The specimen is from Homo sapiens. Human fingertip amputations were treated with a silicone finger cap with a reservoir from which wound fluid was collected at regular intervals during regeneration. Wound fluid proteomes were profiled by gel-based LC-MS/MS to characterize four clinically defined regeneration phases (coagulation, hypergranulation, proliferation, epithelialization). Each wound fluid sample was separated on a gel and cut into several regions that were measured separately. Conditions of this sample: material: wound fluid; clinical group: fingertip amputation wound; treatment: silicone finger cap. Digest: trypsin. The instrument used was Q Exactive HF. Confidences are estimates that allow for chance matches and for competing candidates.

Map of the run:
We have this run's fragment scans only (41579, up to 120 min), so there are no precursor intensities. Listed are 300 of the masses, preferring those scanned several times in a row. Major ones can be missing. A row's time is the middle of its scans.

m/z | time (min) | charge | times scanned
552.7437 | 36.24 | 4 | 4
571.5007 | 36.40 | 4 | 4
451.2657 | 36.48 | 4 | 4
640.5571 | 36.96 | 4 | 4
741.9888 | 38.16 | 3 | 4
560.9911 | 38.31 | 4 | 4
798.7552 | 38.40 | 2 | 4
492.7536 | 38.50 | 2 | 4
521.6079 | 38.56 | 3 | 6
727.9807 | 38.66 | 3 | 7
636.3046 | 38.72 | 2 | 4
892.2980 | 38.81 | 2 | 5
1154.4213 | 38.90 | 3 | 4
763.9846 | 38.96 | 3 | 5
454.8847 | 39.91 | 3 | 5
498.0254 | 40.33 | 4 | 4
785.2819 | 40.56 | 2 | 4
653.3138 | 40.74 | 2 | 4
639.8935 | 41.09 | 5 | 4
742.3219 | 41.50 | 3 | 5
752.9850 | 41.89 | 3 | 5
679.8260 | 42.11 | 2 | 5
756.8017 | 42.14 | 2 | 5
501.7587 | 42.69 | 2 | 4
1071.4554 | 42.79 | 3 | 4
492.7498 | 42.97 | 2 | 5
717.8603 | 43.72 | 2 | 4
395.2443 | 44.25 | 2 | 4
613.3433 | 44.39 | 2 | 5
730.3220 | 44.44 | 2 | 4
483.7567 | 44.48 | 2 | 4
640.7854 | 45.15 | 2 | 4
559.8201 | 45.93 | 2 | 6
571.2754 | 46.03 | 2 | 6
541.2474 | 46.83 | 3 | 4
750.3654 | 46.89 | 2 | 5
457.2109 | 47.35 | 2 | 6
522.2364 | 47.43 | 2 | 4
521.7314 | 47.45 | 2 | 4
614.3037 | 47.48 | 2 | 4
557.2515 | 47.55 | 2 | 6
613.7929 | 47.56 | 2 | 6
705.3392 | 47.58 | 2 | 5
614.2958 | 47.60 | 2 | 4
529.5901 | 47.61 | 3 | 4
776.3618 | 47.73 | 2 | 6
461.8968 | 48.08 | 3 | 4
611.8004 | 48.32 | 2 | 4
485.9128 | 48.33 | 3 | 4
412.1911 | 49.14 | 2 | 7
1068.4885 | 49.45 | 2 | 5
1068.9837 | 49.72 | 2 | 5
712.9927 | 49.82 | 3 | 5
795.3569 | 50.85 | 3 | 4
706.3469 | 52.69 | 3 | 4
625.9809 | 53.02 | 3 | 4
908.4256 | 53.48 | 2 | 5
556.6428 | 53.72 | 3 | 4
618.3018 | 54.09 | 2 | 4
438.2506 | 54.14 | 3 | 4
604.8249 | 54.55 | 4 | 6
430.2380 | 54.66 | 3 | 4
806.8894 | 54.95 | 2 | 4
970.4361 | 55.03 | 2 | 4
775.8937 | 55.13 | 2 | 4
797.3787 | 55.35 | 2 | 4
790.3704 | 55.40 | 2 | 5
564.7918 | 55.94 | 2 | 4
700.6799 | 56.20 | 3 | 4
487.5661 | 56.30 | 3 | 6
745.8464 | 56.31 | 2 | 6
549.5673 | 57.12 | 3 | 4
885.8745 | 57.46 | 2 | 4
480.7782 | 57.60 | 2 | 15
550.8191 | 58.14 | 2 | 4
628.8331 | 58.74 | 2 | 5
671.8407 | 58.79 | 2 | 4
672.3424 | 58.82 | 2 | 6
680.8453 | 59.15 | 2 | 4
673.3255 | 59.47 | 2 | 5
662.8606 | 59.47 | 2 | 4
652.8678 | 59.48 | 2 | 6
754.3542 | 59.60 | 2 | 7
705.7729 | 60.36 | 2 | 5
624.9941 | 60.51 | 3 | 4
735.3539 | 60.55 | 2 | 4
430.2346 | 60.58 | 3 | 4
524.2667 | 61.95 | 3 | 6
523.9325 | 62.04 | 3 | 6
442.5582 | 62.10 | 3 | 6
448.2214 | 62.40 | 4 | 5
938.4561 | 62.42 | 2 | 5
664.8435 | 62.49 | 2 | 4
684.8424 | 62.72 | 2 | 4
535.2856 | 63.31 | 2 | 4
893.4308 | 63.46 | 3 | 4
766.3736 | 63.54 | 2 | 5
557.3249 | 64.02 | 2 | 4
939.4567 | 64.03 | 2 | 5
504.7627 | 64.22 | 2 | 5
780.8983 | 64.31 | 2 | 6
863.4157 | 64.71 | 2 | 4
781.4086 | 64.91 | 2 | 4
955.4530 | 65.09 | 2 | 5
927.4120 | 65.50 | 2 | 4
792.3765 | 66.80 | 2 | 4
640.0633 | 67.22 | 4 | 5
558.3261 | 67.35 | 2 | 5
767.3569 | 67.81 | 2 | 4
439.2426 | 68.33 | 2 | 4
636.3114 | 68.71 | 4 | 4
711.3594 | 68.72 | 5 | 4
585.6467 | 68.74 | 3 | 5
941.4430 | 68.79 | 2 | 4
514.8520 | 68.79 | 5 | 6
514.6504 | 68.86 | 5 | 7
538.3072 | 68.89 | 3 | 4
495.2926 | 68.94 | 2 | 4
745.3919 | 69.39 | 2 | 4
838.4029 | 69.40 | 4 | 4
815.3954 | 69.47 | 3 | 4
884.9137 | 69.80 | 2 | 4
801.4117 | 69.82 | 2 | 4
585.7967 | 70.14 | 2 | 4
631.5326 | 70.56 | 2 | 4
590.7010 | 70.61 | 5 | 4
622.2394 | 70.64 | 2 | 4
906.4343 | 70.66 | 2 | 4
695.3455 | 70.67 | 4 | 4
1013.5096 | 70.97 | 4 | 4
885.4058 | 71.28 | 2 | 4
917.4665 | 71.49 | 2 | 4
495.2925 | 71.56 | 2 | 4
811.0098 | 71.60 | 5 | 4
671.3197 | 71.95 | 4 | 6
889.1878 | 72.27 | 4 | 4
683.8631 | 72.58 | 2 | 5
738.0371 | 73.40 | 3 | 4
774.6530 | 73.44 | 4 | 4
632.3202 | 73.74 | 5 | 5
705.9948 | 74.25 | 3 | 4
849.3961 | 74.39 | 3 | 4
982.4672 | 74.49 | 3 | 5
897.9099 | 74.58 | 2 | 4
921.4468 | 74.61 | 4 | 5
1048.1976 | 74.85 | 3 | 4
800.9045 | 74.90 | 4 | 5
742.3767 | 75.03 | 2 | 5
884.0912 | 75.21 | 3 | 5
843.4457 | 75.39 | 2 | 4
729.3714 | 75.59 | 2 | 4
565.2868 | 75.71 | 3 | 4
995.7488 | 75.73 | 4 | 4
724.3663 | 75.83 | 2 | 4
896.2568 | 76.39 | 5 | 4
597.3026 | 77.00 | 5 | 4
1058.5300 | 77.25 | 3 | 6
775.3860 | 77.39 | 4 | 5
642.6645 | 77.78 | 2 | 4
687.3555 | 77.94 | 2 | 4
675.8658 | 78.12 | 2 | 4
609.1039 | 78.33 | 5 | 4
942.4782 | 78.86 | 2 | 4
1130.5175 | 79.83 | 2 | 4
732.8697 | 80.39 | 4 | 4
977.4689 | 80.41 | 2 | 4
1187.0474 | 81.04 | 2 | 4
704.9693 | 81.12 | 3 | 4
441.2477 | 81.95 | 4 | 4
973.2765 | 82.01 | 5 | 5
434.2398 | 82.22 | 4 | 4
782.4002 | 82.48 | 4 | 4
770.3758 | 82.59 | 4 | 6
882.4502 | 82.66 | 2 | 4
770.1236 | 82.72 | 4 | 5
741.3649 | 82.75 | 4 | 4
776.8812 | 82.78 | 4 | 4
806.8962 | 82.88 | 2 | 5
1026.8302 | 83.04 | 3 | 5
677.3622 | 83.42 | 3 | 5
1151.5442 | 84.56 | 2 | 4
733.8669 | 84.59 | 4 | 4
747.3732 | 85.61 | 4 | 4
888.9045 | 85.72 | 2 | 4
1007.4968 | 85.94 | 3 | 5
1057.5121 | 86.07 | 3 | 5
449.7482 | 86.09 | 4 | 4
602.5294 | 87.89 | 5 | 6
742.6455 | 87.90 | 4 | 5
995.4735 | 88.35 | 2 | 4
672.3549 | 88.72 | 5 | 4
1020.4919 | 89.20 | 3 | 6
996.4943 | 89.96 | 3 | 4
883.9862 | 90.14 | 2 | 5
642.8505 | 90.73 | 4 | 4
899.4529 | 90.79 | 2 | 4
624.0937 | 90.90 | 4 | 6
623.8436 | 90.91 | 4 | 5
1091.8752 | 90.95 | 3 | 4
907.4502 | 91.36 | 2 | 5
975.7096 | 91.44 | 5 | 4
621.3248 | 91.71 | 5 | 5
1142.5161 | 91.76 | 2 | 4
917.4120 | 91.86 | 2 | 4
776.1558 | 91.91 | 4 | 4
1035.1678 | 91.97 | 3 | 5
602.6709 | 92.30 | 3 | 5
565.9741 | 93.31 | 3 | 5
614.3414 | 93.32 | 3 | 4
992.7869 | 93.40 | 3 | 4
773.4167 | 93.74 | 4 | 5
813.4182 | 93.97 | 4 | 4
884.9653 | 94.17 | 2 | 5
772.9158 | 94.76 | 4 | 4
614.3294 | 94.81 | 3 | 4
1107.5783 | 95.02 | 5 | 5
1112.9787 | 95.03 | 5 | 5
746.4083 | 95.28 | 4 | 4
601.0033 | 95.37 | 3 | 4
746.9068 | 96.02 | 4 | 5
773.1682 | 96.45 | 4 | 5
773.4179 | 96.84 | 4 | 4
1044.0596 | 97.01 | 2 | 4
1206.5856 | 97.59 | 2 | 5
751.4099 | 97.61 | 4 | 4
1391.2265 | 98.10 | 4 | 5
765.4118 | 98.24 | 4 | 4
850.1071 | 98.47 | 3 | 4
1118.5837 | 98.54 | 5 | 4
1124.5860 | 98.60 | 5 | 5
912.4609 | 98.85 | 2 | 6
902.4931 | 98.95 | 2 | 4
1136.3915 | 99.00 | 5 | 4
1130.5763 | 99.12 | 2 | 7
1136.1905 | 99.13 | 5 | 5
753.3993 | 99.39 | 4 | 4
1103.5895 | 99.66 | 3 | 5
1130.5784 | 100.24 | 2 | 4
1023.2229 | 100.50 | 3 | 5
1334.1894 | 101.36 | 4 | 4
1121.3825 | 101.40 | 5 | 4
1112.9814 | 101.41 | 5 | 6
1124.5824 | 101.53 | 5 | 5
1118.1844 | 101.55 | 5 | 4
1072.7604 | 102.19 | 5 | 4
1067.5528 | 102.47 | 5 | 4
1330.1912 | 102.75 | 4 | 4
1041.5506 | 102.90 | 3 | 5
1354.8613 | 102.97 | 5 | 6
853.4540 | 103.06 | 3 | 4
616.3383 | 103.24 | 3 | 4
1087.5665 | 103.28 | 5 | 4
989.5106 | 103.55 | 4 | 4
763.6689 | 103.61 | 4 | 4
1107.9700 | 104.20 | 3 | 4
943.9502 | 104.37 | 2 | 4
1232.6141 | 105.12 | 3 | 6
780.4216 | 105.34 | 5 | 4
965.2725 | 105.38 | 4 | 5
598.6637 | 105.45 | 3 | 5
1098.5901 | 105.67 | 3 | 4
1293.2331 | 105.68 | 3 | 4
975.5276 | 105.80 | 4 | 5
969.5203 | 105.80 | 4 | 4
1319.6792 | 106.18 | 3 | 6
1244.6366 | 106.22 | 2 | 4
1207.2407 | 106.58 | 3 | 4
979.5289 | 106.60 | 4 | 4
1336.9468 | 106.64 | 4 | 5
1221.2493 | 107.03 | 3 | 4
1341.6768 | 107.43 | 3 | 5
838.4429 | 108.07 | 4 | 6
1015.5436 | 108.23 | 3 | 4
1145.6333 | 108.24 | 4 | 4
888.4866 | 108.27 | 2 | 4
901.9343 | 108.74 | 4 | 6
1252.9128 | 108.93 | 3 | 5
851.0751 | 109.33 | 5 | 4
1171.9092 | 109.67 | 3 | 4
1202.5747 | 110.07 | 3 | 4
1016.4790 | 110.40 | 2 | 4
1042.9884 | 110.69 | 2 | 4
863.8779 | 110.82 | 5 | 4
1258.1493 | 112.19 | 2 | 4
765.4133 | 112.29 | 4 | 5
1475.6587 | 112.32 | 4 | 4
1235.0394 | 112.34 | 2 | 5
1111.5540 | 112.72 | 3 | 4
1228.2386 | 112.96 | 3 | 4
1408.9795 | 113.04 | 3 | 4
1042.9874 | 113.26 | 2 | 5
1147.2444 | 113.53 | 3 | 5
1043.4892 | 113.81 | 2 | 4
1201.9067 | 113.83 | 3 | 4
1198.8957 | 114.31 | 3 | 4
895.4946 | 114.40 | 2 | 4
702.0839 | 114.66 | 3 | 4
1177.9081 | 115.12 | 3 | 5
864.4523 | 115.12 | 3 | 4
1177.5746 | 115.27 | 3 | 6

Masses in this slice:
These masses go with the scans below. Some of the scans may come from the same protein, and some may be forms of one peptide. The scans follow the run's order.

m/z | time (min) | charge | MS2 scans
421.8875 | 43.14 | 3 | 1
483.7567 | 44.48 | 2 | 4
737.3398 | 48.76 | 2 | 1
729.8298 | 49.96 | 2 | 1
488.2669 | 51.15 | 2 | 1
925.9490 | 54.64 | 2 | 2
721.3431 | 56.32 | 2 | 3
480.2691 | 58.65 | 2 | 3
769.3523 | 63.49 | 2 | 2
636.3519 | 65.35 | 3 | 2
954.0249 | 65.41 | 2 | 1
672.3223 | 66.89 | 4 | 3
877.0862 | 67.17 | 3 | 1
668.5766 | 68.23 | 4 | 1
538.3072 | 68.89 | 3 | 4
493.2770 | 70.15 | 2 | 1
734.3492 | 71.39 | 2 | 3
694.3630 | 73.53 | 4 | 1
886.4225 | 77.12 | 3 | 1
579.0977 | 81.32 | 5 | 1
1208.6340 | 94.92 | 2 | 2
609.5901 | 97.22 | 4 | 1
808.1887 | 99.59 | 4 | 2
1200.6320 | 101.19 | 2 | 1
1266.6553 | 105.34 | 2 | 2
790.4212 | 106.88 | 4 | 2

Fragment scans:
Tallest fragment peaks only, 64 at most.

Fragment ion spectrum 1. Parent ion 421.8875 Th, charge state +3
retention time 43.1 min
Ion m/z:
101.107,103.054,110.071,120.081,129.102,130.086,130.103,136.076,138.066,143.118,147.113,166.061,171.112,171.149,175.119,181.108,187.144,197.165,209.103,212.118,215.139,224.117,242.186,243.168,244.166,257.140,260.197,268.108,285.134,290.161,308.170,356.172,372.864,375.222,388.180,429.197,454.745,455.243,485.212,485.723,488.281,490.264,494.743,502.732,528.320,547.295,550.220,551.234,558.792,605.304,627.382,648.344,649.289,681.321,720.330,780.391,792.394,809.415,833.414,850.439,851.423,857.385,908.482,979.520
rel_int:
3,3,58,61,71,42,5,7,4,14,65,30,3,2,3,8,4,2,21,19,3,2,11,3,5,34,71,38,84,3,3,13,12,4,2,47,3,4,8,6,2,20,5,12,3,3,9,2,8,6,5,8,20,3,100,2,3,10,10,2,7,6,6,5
Annotation: imm(K) (101.107) | imm(H) (110.071) | imm(F) (120.081) | y1-18 (129.102) | y1-17 (130.086) | imm(Y) (136.076) | internal AV-28 (143.118) | y1 (147.113) | internal AV (171.112) | internal HA-28 (181.108) | internal HA (209.103) | y2-18 (242.186) | y2-17 (243.168) | a2 (257.140) | y2 (260.197) | b2 (285.134) | internal HAV (308.170) | b3 (356.172) | y9^3+ (372.864) | y3 (375.222) | y7^2+ (454.745) | b4 (455.243) | y8^2+ (490.264) | b8^2+ (502.732) | y9^2+ (558.792) | y6-17 (792.394) | y6 (809.415) | y7 (908.482) | y8 (979.520)
Possible peptides:
1) FHAVYRDDLK 99%
From: Protein S100-A8 (S100A8, P05109)

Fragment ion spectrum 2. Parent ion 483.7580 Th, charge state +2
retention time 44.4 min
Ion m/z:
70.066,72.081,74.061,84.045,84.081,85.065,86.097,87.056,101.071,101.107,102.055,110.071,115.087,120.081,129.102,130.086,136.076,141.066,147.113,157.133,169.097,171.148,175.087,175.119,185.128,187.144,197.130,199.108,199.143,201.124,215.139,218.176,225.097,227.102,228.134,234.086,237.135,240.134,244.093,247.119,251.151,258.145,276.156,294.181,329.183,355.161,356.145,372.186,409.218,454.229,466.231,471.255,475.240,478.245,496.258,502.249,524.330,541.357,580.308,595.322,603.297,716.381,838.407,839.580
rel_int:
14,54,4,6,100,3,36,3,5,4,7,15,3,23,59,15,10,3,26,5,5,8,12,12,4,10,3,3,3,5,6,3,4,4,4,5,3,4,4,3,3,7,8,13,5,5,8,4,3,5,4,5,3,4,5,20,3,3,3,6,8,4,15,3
Annotation: imm(V) (72.081) | imm(K-17) (84.081) | a1 (101.107) | imm(F) (120.081) | y1-18 (129.102) | y1-17 (130.086) | y1 (147.113) | b2-17 (169.097) | b3-17 (240.134) | internal GAD (244.093) | y2 (294.181) | b4-17 (355.161) | b4 (372.186) | b5-17 (454.229) | b5 (471.255) | p-17^2+ (475.240) | y3-18 (478.245) | y3 (496.258) | y4 (595.322) | y7 (838.407)
Possible peptides:
1) KGADVW[+15.9949]FK 90%
From: Protein S100-A8 (S100A8, P05109)

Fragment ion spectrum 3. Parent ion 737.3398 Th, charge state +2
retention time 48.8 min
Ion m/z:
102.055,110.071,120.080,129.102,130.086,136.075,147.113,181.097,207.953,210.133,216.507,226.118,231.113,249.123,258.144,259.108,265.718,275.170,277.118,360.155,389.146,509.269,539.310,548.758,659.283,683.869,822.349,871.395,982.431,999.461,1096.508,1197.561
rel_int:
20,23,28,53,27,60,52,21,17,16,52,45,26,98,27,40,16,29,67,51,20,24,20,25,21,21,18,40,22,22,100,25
Annotation: a1 (102.055) | imm(F) (120.080) | y1-18 (129.102) | y1-17 (130.086) | imm(Y) (136.075) | y1 (147.113) | internal PQ (226.118) | a2 (249.123) | y2-17 (258.144) | b2-18 (259.108) | y2 (275.170) | b2 (277.118) | b3-18 (360.155) | internal PQM[+31.9898] (389.146) | y4 (509.269) | y9^2+ (548.758) | internal PQM[+31.9898]QAA (659.283) | y7 (871.395) | y8-17 (982.431) | y8 (999.461) | y9 (1096.508) | y10 (1197.561)
Possible peptides:
1) EFTPQM[+31.9898]QAAYQK 85%
From: Hemoglobin subunit delta (HBD, P02042) (or a close relative)

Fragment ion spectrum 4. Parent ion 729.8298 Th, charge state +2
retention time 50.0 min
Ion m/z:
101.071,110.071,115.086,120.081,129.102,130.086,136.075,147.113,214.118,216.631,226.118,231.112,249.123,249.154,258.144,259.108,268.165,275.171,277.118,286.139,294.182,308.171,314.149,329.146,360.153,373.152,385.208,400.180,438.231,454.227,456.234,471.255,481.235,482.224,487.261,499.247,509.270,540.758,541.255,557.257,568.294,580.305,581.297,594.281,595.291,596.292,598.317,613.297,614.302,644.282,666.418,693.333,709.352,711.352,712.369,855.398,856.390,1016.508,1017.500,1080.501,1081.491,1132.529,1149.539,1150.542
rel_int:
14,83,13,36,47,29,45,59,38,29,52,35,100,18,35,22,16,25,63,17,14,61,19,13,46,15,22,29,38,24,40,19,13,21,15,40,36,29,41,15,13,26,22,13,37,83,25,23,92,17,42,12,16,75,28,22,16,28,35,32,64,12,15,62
Compared with scan 3, the neutral mass is about 15.02 Da lighter. Shared peaks include that scan's b2, y1, y2 and y4. Shifted by that mass, divided by the ion's charge: scan 3's y7 to 856.390, y9 to 1081.491, y9^2+ to 541.255.
Annotation: imm(Q) (101.071) | imm(F) (120.081) | y1-18 (129.102) | y1-17 (130.086) | imm(Y) (136.075) | y1 (147.113) | a2 (249.123) | y2-17 (258.144) | b2-18 (259.108) | y2 (275.171) | b2 (277.118) | b3-18 (360.153) | internal PQM[+15.9949] (373.152) | y3 (438.231) | y4 (509.270) | y9^2+ (541.255) | y5 (580.305) | y6 (709.352) | y7 (856.390) | y9-64 (1017.500) | y9 (1081.491)
Possible peptides:
1) EFTPQM[+15.9949]Q[+0.9840]AAYQK 90%
2) EFTPQ[+0.9840]M[+15.9949]QAAYQK 5%
From: Hemoglobin subunit delta (HBD, P02042) (or a close relative)

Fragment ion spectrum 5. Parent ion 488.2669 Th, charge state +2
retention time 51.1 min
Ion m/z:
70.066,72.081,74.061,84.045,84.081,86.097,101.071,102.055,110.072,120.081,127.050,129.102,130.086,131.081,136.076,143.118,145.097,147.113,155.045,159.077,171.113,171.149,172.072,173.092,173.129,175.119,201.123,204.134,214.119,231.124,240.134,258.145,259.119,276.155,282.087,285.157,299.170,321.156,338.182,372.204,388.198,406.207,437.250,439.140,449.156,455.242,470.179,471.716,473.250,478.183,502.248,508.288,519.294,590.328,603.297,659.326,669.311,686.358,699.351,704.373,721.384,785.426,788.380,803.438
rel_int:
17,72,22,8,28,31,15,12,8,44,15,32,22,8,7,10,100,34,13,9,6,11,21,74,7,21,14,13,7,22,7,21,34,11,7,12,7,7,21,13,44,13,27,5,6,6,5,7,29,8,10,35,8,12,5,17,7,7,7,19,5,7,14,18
Annotation: imm(V) (72.081) | a1 (74.061) | imm(K-17) (84.081) | imm(L/I) (86.097) | y1-18 (129.102) | y1-17 (130.086) | a2 (145.097) | y1 (147.113) | b2 (173.092) | y2 (204.134) | internal AVN (285.157) | internal NAL (299.170) | y3-18 (388.198) | y3 (406.207) | y4 (519.294) | y5 (590.328) | y6 (704.373) | y7 (803.438)
Possible peptides:
1) TAVNALW[+15.9949]GK 90%
From: Hemoglobin subunit delta (HBD, P02042) (or a close relative)

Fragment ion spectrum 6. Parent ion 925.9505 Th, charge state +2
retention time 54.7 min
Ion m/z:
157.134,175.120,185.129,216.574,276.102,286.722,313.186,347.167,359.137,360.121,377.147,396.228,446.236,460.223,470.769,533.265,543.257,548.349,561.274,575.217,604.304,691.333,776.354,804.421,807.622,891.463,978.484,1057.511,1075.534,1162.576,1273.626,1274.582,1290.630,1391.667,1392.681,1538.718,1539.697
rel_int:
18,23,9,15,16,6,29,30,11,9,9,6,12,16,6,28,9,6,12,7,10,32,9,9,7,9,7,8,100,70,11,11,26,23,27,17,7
Annotation: a2 (157.134) | y1 (175.120) | b2 (185.129) | internal QM[+15.9949] (276.102) | b3 (313.186) | y3 (347.167) | internal QM[+15.9949]T-18 (359.137) | internal QM[+15.9949]T (377.147) | y4 (446.236) | b4 (460.223) | y5 (533.265) | b5-18 (543.257) | b5 (561.274) | y6 (604.304) | y7 (691.333) | b7 (776.354) | y8 (804.421) | y9 (891.463) | y10 (978.484) | y11-18 (1057.511) | y11 (1075.534) | y12 (1162.576) | y13-17 (1273.626) | y13 (1290.630) | y14 (1391.667) | y14 M+1 (1392.681) | y15 (1538.718)
Possible peptides:
1) AIQM[+15.9949]TQSPSSLSASVGDR 99%
From: Immunoglobulin kappa variable 1-6 (IGKV1-6, A0A0C4DH72)

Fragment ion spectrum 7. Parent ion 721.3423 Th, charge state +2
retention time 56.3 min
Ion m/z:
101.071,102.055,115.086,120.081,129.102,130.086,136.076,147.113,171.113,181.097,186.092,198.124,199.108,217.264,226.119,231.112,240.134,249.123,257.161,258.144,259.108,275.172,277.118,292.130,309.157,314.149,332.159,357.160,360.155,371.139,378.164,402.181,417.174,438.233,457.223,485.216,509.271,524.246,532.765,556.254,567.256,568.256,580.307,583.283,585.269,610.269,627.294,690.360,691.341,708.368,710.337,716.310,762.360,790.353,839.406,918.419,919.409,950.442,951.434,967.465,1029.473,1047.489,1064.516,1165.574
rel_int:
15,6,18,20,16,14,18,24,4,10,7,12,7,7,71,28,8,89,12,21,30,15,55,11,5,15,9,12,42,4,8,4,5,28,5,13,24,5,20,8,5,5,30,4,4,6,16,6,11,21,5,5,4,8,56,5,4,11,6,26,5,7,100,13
Against scan 3, this peptide measures about 31.99 Da lighter. Shared peaks include scan 3's b2, y1, y2 and y4. Shifted by that mass, divided by the ion's charge: scan 3's y7 to 839.406, y8 to 967.465, y9 to 1064.516, y9^2+ to 532.765, y10 to 1165.574.
Annotation: imm(Q) (101.071) | a1 (102.055) | imm(F) (120.081) | y1-18 (129.102) | y1-17 (130.086) | imm(Y) (136.076) | y1 (147.113) | internal TP-28 (171.113) | internal TP-18 (181.097) | internal PQ-28 (198.124) | internal TP (199.108) | internal PQ (226.119) | a2 (249.123) | y2-18 (257.161) | y2-17 (258.144) | b2-18 (259.108) | y2 (275.172) | b2 (277.118) | internal YQ (292.130) | internal PQM (357.160) | b3-18 (360.155) | b3 (378.164) | internal MQAA (402.181) | y3 (438.233) | internal PQMQ (485.216) | y4 (509.271) | y9-17^2+ (524.246) | y9^2+ (532.765) | internal PQMQA (556.254) | y5 (580.307) | y10^2+ (583.283) | b5-18 (585.269) | internal PQMQAA (627.294) | y6-17 (691.341) | y6 (708.368) | b6-18 (716.310) | y7 (839.406) | y8-17 (950.442) | y8 (967.465) | y9-17 (1047.489) | y9 (1064.516) | y10 (1165.574)
Possible peptides:
1) EFTPQMQAAYQK 99%
From: Hemoglobin subunit delta (HBD, P02042) (or a close relative)

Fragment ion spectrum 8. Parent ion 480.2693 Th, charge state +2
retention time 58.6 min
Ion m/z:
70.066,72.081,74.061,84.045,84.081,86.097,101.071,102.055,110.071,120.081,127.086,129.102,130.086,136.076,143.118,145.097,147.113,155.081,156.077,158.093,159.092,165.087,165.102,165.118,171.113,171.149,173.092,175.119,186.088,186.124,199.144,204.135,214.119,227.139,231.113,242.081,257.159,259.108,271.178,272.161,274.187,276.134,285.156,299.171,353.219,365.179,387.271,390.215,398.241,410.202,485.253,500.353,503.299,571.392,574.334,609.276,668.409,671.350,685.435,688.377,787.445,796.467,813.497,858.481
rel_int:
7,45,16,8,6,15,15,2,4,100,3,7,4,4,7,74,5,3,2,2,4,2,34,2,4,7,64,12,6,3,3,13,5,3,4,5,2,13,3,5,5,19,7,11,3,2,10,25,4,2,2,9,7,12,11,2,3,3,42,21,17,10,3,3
Against scan 5, this peptide measures about 16.00 Da lighter. Shared peaks include scan 5's b2, y1 and y2. Shifted by that mass: scan 5's y3 to 390.215, y4 to 503.299, y5 to 574.334, y6 to 688.377, y7 to 787.445.
Annotation: imm(V) (72.081) | a1 (74.061) | imm(K-17) (84.081) | imm(L/I) (86.097) | y1-18 (129.102) | y1-17 (130.086) | internal AV-28 (143.118) | a2 (145.097) | y1 (147.113) | b2-18 (155.081) | internal NA-28 (158.093) | imm(W) (159.092) | internal AV (171.113) | b2 (173.092) | internal NA (186.088) | y2-18 (186.124) | y2 (204.135) | internal VN (214.119) | b3 (272.161) | internal AVN (285.156) | internal NAL (299.171) | y3 (390.215) | internal VNAL (398.241) | internal NALW (485.253) | y4 (503.299) | y5 (574.334) | y6-17 (671.350) | y6 (688.377) | y7 (787.445) | y8 (858.481)
Possible peptides:
1) TAVNALWGK 99%
From: Hemoglobin subunit delta (HBD, P02042) (or a close relative)
Probably co-isolated: FQNALLVR, charge 2, m/z 480.78; its peaks: y1 (175.119) | y2 (274.187) | b2 (276.134) | y3 (387.271) | y4 (500.353) | y5 (571.392) | y6 (685.435) | y7 (813.497)

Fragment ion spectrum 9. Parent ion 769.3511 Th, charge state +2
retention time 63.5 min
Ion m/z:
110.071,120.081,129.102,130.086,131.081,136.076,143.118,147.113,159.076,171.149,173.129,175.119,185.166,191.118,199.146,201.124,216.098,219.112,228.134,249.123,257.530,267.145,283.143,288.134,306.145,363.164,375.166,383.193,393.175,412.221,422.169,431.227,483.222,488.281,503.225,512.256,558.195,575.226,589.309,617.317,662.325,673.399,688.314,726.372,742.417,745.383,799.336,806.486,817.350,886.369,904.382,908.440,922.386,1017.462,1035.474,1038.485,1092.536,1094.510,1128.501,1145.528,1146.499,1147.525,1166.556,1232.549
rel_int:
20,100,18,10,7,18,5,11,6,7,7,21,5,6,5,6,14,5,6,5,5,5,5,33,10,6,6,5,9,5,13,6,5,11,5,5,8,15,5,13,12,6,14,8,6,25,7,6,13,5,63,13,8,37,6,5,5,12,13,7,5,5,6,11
Annotation: imm(H) (110.071) | imm(F) (120.081) | y1-18 (129.102) | y1-17 (130.086) | a2 (131.081) | y1 (147.113) | b2 (159.076) | internal LS-28 (173.129) | internal LS (201.124) | internal SQ (216.098) | internal TF (249.123) | internal LH[+15.9949] (267.145) | b3-18 (288.134) | b3 (306.145) | internal FSQ (363.164) | b4-18 (375.166) | b4 (393.175) | y3 (422.169) | internal SELH[+15.9949] (483.222) | b5-18 (503.225) | y4-17 (558.195) | y4 (575.226) | y5 (688.314) | y6-18 (799.336) | y6 (817.350) | y7-18 (886.369) | y7 (904.382) | y8 (1017.462) | y9-17 (1128.501) | y9 (1145.528) | y10 (1232.549)
Possible peptides:
1) GTFSQLSELH[+15.9949]C[+57.0215]DK 90%
From: Hemoglobin subunit delta (HBD, P02042) (or a close relative)

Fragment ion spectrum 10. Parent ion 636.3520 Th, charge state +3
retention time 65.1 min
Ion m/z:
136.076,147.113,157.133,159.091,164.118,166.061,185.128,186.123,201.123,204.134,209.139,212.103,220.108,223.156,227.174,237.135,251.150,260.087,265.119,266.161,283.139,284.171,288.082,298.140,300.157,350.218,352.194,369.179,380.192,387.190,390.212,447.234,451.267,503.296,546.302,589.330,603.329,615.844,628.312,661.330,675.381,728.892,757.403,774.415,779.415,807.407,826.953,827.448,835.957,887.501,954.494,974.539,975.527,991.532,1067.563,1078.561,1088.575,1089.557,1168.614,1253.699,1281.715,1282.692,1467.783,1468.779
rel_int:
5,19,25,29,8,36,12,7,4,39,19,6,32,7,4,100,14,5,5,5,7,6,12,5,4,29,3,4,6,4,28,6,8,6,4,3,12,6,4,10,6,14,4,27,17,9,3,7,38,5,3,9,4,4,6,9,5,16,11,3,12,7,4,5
Against scan 8, this peptide measures about 947.51 Da heavier. Recurring here: that scan's y1, y2, y3 and y4.
Annotation: y1 (147.113) | internal AL-28 (157.133) | imm(W) (159.091) | internal AL (185.128) | y2-18 (186.123) | y2 (204.134) | a2 (209.139) | internal HL-28 (223.156) | b2 (237.135) | internal HL (251.150) | b3 (350.218) | internal HLT (352.194) | y3 (390.212) | b4 (451.267) | y4 (503.296) | y16^3+ (603.329) | y11^2+ (615.844) | y13^2+ (728.892) | y14^2+ (779.415) | y15-18^2+ (826.953) | y15-17^2+ (827.448) | y15^2+ (835.957)
Possible peptides:
1) VHLTPEE[+14.0157]KTAVNALWGK 55%
2) VHLTPEEK[+14.0157]TAVNALWGK 5%
3) VHLTPE[+14.0157]EKTAVNALWGK 5%
From: Hemoglobin subunit delta (HBD, P02042) (or a close relative), if the peptide is right

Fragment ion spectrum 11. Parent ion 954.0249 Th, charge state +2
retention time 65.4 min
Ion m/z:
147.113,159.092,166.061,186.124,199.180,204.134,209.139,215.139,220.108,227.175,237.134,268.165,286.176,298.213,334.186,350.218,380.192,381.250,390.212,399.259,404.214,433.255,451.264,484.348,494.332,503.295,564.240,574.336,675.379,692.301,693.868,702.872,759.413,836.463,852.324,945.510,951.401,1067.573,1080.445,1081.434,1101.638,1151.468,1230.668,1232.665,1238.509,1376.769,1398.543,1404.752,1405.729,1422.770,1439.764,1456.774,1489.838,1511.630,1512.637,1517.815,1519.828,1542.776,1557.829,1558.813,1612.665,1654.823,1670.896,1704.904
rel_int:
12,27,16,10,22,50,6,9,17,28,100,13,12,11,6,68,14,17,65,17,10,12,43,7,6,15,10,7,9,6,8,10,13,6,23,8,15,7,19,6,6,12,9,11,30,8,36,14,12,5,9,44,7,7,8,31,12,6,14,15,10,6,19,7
Against scan 8, this peptide measures about 947.51 Da heavier. The peaks in common include scan 8's y1, y2, y3, y4 and y5.
Annotation: y1 (147.113) | imm(W) (159.092) | y2-18 (186.124) | y2 (204.134) | a2 (209.139) | internal LT (215.139) | b2 (237.134) | b3 (350.218) | y3 (390.212) | b4-18 (433.255) | b4 (451.264) | y4 (503.295) | y5 (574.336) | b13-18^2+ (693.868) | b13^2+ (702.872) | b14^2+ (759.413) | p-17^2+ (945.510) | y10 (1101.638) | y11 (1230.668) | b13 (1404.752) | y13-17 (1439.764) | y13 (1456.774) | a14 (1489.838) | b14 (1517.815) | y14 (1557.829) | y15 (1670.896)
Possible peptides:
1) VHLTPEEK[+14.0157]TAVNALWGK 70%
2) VHLTPEE[+14.0157]KTAVNALWGK 15%
From: Hemoglobin subunit delta (HBD, P02042) (or a close relative), if the peptide is right

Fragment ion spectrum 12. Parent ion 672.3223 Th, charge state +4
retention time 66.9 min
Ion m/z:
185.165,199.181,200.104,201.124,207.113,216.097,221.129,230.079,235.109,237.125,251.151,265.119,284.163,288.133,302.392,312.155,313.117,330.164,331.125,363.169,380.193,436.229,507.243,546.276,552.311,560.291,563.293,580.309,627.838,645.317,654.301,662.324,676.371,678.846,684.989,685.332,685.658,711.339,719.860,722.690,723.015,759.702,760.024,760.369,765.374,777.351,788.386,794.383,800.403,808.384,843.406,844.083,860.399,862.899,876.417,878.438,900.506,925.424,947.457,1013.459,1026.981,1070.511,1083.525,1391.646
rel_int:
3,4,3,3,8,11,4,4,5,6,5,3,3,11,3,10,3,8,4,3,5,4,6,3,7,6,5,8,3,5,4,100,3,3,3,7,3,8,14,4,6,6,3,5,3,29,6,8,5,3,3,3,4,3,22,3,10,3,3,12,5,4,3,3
Annotation: internal LS (201.124) | internal FS-28 (207.113) | internal SQ (216.097) | internal FS (235.109) | internal LH (251.151) | b3-18 (288.133) | internal VDP (312.155) | internal LSE (330.164) | internal FSQ (363.169) | y3 (436.229) | y8^2+ (507.243) | y10^2+ (627.838) | y5 (662.324) | y16^3+ (684.989) | y17^3+ (722.690) | y12^2+ (765.374) | y6 (777.351) | y19^3+ (794.383) | y20^3+ (843.406) | y7 (876.417) | y16^2+ (1026.981) | y17^2+ (1083.525)
Possible peptides:
1) GTFSQLSELH[+57.0215]C[+57.0215]DKLHVDPENFR 45%
2) GTFSQLSE[+57.0215]LHC[+57.0215]DKLHVDPENFR 15%
From: Hemoglobin subunit delta (HBD, P02042) (or a close relative), if the peptide is right

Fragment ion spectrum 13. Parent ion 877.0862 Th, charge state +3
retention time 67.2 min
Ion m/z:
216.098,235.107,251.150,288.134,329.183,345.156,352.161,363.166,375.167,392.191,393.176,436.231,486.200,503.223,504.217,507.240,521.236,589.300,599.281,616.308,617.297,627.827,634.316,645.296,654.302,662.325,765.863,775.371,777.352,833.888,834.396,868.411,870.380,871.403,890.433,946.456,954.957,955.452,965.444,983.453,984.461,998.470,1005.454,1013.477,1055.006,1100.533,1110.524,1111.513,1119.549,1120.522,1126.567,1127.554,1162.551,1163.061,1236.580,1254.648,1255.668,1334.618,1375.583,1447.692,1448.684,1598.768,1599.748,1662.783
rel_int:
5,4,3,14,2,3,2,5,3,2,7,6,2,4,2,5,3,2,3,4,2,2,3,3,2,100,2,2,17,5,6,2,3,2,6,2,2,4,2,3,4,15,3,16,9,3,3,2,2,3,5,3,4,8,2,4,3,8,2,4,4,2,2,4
Annotation: internal SQ (216.098) | internal FS (235.107) | internal LH (251.150) | b3-18 (288.134) | internal SQL (329.183) | internal FSQ-18 (345.156) | internal HVD (352.161) | internal FSQ (363.166) | b4-18 (375.167) | b4 (393.176) | y3 (436.231) | b5-18 (503.223) | b5-17 (504.217) | y8^2+ (507.240) | b5 (521.236) | b6-18 (616.308) | b6-17 (617.297) | y10^2+ (627.827) | b6 (634.316) | y5-17 (645.296) | y5 (662.325) | y19^3+ (775.371) | y6 (777.352) | y13^2+ (833.888) | y13^2+ M+1 (834.396) | b15-18^2+ (868.411) | p-17^3+ (871.403) | y14^2+ (890.433) | b9-17 (946.456) | y15^2+ (954.957) | y15^2+ M+1 (955.452) | b17^2+ (984.461) | y16^2+ (998.470) | y8 (1013.477) | y17^2+ (1055.006) | b10 (1100.533) | y18-17^2+ (1110.524) | y9 (1126.567) | y19^2+ (1162.551) | y19^2+ M+1 (1163.061) | y10 (1254.648) | b12 (1375.583) | b14-18 (1598.768) | b14-17 (1599.748)
Possible peptides:
1) GTFSQLSELHC[+57.0215]DKLHVDPENFR 99%
From: Hemoglobin subunit delta (HBD, P02042) (or a close relative)

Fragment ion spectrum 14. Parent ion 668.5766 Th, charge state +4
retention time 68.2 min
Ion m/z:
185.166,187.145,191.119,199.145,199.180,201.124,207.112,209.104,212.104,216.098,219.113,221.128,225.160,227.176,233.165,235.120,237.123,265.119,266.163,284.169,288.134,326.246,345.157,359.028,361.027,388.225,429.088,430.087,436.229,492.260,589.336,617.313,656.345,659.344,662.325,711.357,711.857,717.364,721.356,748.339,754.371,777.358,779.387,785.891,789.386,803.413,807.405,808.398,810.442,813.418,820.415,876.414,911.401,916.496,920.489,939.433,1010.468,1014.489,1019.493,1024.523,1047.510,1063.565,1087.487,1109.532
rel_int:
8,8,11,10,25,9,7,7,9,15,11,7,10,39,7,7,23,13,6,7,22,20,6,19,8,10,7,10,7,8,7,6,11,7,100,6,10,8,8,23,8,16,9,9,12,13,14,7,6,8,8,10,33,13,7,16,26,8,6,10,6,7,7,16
Annotation: b3-18 (288.134) | y3 (436.229) | y5 (662.325) | b7 (721.356) | y6 (777.358) | y19^3+ (789.386) | y7 (876.414) | y16^2+ (1019.493) | y9-17 (1109.532)
Possible peptides:
1) GTFSQLSELHC[+57.0215]DK[+42.0470]LHVDPENFR 35%
From: Hemoglobin subunit delta (HBD, P02042) (or a close relative), if the peptide is right

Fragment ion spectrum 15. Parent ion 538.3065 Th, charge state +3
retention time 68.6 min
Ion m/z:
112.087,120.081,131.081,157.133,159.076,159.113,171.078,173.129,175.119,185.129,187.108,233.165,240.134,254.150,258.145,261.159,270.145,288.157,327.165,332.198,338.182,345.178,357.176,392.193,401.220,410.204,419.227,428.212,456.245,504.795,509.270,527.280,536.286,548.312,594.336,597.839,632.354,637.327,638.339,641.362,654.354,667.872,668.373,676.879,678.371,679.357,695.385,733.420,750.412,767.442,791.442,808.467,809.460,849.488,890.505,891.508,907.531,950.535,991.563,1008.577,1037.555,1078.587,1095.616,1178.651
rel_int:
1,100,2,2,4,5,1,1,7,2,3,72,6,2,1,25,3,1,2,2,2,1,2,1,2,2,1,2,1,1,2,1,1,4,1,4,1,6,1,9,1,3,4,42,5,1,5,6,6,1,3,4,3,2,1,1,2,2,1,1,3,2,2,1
Annotation: no assignments
Possible peptides: no reliable match

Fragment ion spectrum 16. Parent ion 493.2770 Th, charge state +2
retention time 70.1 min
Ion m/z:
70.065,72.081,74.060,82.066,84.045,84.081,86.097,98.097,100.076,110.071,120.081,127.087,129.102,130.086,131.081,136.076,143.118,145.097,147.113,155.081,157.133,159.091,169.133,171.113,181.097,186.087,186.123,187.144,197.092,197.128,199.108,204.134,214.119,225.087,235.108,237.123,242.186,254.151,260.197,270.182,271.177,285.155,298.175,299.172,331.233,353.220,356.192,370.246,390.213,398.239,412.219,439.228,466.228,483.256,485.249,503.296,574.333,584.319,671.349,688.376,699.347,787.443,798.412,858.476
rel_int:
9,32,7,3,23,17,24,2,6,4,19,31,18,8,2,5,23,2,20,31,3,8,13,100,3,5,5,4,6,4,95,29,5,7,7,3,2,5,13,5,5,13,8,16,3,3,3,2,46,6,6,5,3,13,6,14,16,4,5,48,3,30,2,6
Relative to scan 8, the neutral mass is about 26.02 Da heavier. Shared peaks include scan 8's y1, y2, y3, y4, y5, y6, y7 and y8. Shifted by that mass: scan 8's b2 to 199.108, b3 to 298.175.
Annotation: imm(V) (72.081) | imm(T) (74.060) | imm(K-17) (84.081) | imm(L/I) (86.097) | a1 (100.076) | y1-18 (129.102) | y1-17 (130.086) | y1 (147.113) | imm(W) (159.091) | a2 (171.113) | b2-18 (181.097) | internal NA (186.087) | y2-18 (186.123) | b2 (199.108) | y2 (204.134) | internal VN (214.119) | a3 (270.182) | internal AVN (285.155) | b3 (298.175) | internal NAL (299.172) | internal AVNA (356.192) | y3 (390.213) | internal VNAL (398.239) | b4 (412.219) | b5-17 (466.228) | b5 (483.256) | internal NALW (485.249) | y4 (503.296) | y5 (574.333) | y6-17 (671.349) | y6 (688.376) | y7 (787.443) | y8 (858.476)
Possible peptides:
1) [+26.0157]-TAVNALWGK 85%
From: Hemoglobin subunit delta (HBD, P02042) (or a close relative)

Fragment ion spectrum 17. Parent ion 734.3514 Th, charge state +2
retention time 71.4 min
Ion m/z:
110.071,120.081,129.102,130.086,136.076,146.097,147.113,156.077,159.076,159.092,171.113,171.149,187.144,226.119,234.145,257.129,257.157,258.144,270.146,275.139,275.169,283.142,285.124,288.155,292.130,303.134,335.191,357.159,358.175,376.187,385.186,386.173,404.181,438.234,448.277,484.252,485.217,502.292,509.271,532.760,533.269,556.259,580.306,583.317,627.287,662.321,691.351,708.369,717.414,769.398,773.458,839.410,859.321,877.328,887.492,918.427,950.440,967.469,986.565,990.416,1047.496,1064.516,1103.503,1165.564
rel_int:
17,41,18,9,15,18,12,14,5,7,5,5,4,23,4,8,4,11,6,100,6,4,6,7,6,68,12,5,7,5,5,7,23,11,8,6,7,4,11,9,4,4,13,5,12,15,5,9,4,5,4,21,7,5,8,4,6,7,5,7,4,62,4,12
Against scan 7, the neutral mass is about 26.02 Da heavier. Shared peaks include that scan's y4, y5, y6, y7, y8, y9, y9^2+ and y10. Moved by the same mass: scan 7's b2 to 303.134, b3 to 404.181.
Annotation: imm(F) (120.081) | y1-18 (129.102) | y1-17 (130.086) | imm(Y) (136.076) | y1 (147.113) | internal PQ (226.119) | y2-17 (258.144) | a2 (275.139) | y2 (275.169) | b2-18 (285.124) | internal YQ (292.130) | b2 (303.134) | internal PQM (357.159) | a3 (376.187) | b3-18 (386.173) | b3 (404.181) | y3 (438.234) | internal PQMQ (485.217) | y4 (509.271) | y9^2+ (532.760) | y5 (580.306) | internal PQMQAA (627.287) | y6 (708.369) | y7 (839.410) | y8-17 (950.440) | y8 (967.469) | y9-17 (1047.496) | y9 (1064.516) | y10 (1165.564)
Possible peptides:
1) [+26.0157]-EFTPQMQAAYQK 80%
From: Hemoglobin subunit delta (HBD, P02042) (or a close relative), if the peptide is right

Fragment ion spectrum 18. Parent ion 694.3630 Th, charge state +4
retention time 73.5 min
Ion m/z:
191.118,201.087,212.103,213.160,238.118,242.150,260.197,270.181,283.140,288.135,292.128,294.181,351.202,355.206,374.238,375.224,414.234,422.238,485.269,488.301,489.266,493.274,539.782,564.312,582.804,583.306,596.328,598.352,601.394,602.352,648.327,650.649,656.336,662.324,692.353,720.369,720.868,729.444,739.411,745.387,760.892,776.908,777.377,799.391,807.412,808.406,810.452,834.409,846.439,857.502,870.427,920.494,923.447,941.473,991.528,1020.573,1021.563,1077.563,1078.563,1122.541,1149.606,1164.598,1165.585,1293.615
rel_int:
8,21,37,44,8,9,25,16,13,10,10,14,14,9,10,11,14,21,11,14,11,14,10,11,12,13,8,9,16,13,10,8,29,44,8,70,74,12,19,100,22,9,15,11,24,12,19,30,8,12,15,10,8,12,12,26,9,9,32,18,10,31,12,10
Annotation: no assignments
Possible peptides: not identified

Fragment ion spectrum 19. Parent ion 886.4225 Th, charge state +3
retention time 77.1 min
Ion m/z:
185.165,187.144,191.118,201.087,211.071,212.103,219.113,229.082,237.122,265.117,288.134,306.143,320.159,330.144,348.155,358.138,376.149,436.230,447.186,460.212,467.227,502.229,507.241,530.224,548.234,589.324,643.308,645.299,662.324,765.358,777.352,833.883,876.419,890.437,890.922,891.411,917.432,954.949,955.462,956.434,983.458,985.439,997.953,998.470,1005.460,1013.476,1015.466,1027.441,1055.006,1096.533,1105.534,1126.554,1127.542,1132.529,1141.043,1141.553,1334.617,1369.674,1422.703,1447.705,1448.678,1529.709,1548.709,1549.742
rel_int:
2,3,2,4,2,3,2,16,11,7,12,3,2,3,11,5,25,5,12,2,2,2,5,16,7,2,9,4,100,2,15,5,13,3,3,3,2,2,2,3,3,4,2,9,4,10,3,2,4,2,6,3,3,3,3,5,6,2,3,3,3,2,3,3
Relative to scan 13, this peptide measures about 28.01 Da heavier. Recurring here: that scan's y6, y8, y8^2+, y9, y13^2+, y14^2+, y15^2+ and y17^2+. Moved by the same mass, divided by the ion's charge: scan 13's b17^2+ to 998.470.
Annotation: b3-18 (288.134) | b3 (306.143) | y3 (436.230) | y8^2+ (507.241) | y5-17 (645.299) | y12^2+ (765.358) | y6 (777.352) | y13^2+ (833.883) | y7 (876.419) | y14^2+ (890.437) | b15^2+ (891.411) | y15^2+ (954.949) | b17^2+ (998.470) | y8 (1013.476) | y17^2+ (1055.006) | y9 (1126.554) | y11 (1369.674) | y12 (1529.709)
Possible peptides:
1) GTFS[+27.9949]QLSELHC[+57.0215]DKLHVDPENFR 85%
From: Hemoglobin subunit delta (HBD, P02042) (or a close relative)

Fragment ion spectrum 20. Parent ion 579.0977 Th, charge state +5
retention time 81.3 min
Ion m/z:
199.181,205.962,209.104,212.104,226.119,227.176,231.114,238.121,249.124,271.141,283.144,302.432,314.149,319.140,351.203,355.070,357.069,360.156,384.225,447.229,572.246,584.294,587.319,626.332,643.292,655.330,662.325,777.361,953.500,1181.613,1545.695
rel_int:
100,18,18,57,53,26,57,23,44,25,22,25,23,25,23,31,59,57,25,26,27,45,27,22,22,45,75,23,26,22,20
Annotation: a2 (249.124) | internal QAA (271.141) | y2 (319.140) | b3-18 (360.156) | internal PQM[+15.9949]QA (572.246) | y4 (584.294) | y12^2+ (626.332) | y5 (655.330) | y8 (953.500)
Possible peptides:
1) EFTPQM[+15.9949]QAAYQKVVAGVANALAHKYH selected as M+3 55%
From: Hemoglobin subunit delta (HBD, P02042) (or a close relative), if the peptide is right

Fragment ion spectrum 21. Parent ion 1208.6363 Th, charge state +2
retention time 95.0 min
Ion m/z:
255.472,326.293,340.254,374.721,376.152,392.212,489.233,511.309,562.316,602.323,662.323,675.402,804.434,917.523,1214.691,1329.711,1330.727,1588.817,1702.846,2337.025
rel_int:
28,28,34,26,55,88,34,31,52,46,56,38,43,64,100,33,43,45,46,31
Annotation: b3 (340.254) | internal LM[+15.9949]D (376.152) | y4 (392.212) | internal LLM[+15.9949]D (489.233) | y6 (562.316) | b5 (602.323) | y7 (675.402) | y8 (804.434) | y9 (917.523) | y12 (1214.691) | y13 (1329.711)
Possible peptides:
1) ILLM[+15.9949]DLNEEDPTVLELGITGSK 90%
From: Serum paraoxonase/arylesterase 1 (PON1, P27169)

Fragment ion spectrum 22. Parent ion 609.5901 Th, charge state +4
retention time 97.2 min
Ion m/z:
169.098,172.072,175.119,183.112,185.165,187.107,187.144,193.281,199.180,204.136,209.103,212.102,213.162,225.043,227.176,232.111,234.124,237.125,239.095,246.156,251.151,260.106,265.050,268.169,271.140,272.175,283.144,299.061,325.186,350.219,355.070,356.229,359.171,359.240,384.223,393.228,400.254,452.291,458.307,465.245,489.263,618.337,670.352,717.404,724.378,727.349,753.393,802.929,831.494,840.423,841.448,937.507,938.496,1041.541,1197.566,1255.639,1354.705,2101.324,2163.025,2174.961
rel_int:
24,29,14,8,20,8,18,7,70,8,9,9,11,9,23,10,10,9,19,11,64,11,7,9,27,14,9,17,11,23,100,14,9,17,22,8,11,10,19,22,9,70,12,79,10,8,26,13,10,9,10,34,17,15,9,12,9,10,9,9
Annotation: y1 (175.119) | y2 (246.156) | b2 (251.151) | internal GNV (271.140) | b3 (350.219) | internal VC[+57.0215]V (359.171) | y3 (359.240) | internal LGNV (384.223) | y4 (458.307) | b4 (465.245) | y5 (618.337) | y6 (717.404) | b13^2+ (753.393) | b14^2+ (802.929)
Possible peptides:
1) LHVDPENFRLLGNVLVC[+57.0215]VLAR selected as M+1 99%
From: Hemoglobin subunit delta (HBD, P02042) (or a close relative)

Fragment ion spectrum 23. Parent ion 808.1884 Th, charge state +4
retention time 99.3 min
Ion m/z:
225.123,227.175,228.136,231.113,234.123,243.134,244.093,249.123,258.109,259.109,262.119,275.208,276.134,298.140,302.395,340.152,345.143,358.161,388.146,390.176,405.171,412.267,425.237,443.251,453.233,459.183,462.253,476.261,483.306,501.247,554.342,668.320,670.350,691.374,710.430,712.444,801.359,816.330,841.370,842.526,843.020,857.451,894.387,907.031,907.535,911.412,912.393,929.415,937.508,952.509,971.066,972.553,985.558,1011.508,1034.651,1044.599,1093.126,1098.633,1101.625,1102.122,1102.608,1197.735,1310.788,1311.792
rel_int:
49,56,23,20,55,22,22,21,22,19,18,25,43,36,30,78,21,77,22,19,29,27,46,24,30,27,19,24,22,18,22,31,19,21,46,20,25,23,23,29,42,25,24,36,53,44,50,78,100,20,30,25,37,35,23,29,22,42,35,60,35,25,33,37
Annotation: b2-18 (225.123) | internal LI (227.175) | internal IN (228.136) | internal NF-28 (234.123) | b2 (243.134) | internal DGA (244.093) | internal QE (258.109) | internal NF (262.119) | y2 (275.208) | internal FQ (276.134) | b3-18 (340.152) | internal TDGA (345.143) | b3 (358.161) | internal NTDG (388.146) | internal NFQ (390.176) | y3 (412.267) | b4-18 (453.233) | y4 (483.306) | y5 (554.342) | b6-18 (668.320) | y7 (710.430) | y13^2+ (712.444) | b7 (801.359) | b8-17 (841.370) | y15^2+ (842.526) | y15^2+ M+1 (843.020) | y8 (857.451) | y16^2+ (907.031) | y16^2+ M+1 (907.535) | b9-18 (911.412) | b9-17 (912.393) | b9 (929.415) | y17^2+ (971.066) | y9 (985.558) | y10-64 (1034.651) | y18^2+ (1044.599) | y19-17^2+ (1093.126) | y10 (1098.633) | y19^2+ (1101.625) | y19^2+ M+1 (1102.122) | y11 (1197.735) | y12 (1310.788) | y12 M+1 (1311.792)
Possible peptides:
1) ELDINTDGAVNFQEFLILVIKM[+15.9949]GVAAHKK 99%
From: Protein S100-A8 (S100A8, P05109)

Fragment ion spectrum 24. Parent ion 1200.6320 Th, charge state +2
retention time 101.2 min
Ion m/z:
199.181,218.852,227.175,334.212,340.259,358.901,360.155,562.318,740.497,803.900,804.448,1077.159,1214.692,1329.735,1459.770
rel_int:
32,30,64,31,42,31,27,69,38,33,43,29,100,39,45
Against scan 21, this peptide measures about 16.01 Da lighter. The peaks in common include that scan's b3, y6, y8, y12 and y13.
Annotation: a2 (199.181) | b2 (227.175) | b3 (340.259) | y6 (562.318) | y8 (804.448) | y12 (1214.692) | y13 (1329.735)
Possible peptides:
1) ILLMDLNEEDPTVLELGITGSK 90%
From: Serum paraoxonase/arylesterase 1 (PON1, P27169)

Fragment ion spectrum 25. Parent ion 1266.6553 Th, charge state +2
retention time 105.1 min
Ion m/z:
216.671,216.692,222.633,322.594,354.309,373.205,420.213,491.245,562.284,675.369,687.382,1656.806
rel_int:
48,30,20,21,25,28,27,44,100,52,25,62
Annotation: y5 (562.284) | y6 (675.369)
Possible peptides:
1) ASFERM[+15.9949]DHLRQLQNIIQATSR selected as M+2 55%
From: Desmoplakin (DSP, P15924), if the peptide is right

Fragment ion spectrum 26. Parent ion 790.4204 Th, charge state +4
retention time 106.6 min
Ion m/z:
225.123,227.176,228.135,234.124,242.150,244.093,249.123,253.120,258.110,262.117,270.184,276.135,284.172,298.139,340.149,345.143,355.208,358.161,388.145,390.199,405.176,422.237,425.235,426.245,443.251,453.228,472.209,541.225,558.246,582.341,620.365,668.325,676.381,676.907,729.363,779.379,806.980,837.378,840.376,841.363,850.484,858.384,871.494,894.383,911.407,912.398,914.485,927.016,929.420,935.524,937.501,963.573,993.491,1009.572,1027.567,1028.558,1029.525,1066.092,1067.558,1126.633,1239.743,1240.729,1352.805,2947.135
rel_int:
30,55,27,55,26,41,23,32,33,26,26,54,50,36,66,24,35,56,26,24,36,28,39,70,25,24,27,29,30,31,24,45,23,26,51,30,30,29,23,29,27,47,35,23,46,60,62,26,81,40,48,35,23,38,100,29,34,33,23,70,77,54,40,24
Compared with scan 23, the neutral mass is about 71.07 Da lighter. The peaks in common include that scan's b3 and b9. Moved by the same mass, divided by the ion's charge: that scan's y9 to 914.485 (y8 here), y10 to 1027.567 (y9 here), y13^2+ to 676.907 (y12^2+ here), y15^2+ to 806.980 (y14^2+ here), y16^2+ to 871.494 (y15^2+ here).
Annotation: b2-18 (225.123) | internal LI (227.176) | internal IN (228.135) | internal NF-28 (234.124) | internal VAA (242.150) | internal DGA (244.093) | internal QE (258.110) | internal NF (262.117) | internal FQ (276.135) | y2 (284.172) | b3-18 (340.149) | y3 (355.208) | b3 (358.161) | internal NTDG (388.145) | internal EFL (390.199) | internal FQE (405.176) | y4 (426.245) | b4-18 (453.228) | y6 (582.341) | y11^2+ (620.365) | b6-18 (668.325) | y12^2+ (676.907) | y7 (729.363) | y14^2+ (806.980) | b8-18 (840.376) | b8-17 (841.363) | y8-64 (850.484) | b8 (858.384) | y15^2+ (871.494) | b9-18 (911.407) | b9-17 (912.398) | y8 (914.485) | y16-17^2+ (927.016) | b9 (929.420) | y16^2+ (935.524) | y9-64 (963.573) | y9 (1027.567) | y18^2+ (1066.092) | y10 (1126.633) | y12 (1352.805)
Possible peptides:
1) ELDINTDGAVNFQEFLILVIK[+57.0215]M[+15.9949]GVAAHK 90%
From: Protein S100-A8 (S100A8, P05109)

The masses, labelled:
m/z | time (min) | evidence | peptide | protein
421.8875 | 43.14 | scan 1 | FHAVYRDDLK | S100A8
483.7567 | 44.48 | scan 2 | KGADVW[+15.9949]FK | S100A8
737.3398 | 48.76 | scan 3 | EFTPQM[+31.9898]QAAYQK | HBD (or a close relative)
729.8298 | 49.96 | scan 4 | EFTPQM[+15.9949]Q[+0.9840]AAYQK (site uncertain) | HBD (or a close relative)
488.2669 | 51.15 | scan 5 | TAVNALW[+15.9949]GK | HBD (or a close relative)
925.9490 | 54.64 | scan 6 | AIQM[+15.9949]TQSPSSLSASVGDR | IGKV1-6
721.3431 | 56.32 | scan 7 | EFTPQMQAAYQK | HBD (or a close relative)
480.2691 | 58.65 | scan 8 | TAVNALWGK | HBD (or a close relative)
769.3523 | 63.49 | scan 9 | GTFSQLSELH[+15.9949]C[+57.0215]DK | HBD (or a close relative)
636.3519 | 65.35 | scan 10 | VHLTPEE[+14.0157]KTAVNALWGK (uncertain) | HBD (or a close relative), if the peptide is right
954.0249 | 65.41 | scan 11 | VHLTPEEK[+14.0157]TAVNALWGK (uncertain) | HBD (or a close relative), if the peptide is right
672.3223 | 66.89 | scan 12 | GTFSQLSELH[+57.0215]C[+57.0215]DKLHVDPENFR (only a guess) | HBD (or a close relative), if the peptide is right
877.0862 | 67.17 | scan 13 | GTFSQLSELHC[+57.0215]DKLHVDPENFR | HBD (or a close relative)
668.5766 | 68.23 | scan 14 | GTFSQLSELHC[+57.0215]DK[+42.0470]LHVDPENFR (only a guess) | HBD (or a close relative), if the peptide is right
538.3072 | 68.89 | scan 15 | unknown | -
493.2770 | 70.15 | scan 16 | [+26.0157]-TAVNALWGK | HBD (or a close relative)
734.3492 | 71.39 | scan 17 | [+26.0157]-EFTPQMQAAYQK (uncertain) | HBD (or a close relative), if the peptide is right
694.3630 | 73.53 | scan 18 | unknown | -
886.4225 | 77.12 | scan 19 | GTFS[+27.9949]QLSELHC[+57.0215]DKLHVDPENFR | HBD (or a close relative)
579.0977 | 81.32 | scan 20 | EFTPQM[+15.9949]QAAYQKVVAGVANALAHKYH selected as M+3 (uncertain) | HBD (or a close relative), if the peptide is right
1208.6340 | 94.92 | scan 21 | ILLM[+15.9949]DLNEEDPTVLELGITGSK | PON1
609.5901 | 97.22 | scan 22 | LHVDPENFRLLGNVLVC[+57.0215]VLAR selected as M+1 | HBD (or a close relative)
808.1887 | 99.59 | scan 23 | ELDINTDGAVNFQEFLILVIKM[+15.9949]GVAAHKK | S100A8
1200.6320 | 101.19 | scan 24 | ILLMDLNEEDPTVLELGITGSK | PON1
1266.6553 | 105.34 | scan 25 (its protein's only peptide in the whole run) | ASFERM[+15.9949]DHLRQLQNIIQATSR selected as M+2 (uncertain) | DSP, if the peptide is right (rests on one peptide)
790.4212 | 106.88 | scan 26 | ELDINTDGAVNFQEFLILVIK[+57.0215]M[+15.9949]GVAAHK | S100A8

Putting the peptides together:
- Scans 1, 2, 23 and 26: 4 peptides of Protein S100-A8 (S100A8, P05109). These scans cover residues 26-35 and 49-85 of its 93 residues.
- Scans 3, 4, 5, 7, 8, 9, 13, 16, 19 and 22: 5 peptides of Hemoglobin subunit delta (HBD, P02042). These scans cover residues 10-18, 84-117 and 122-133 of its 147 residues. Scans 10, 11, 12, 14, 17 and 20 may belong here too.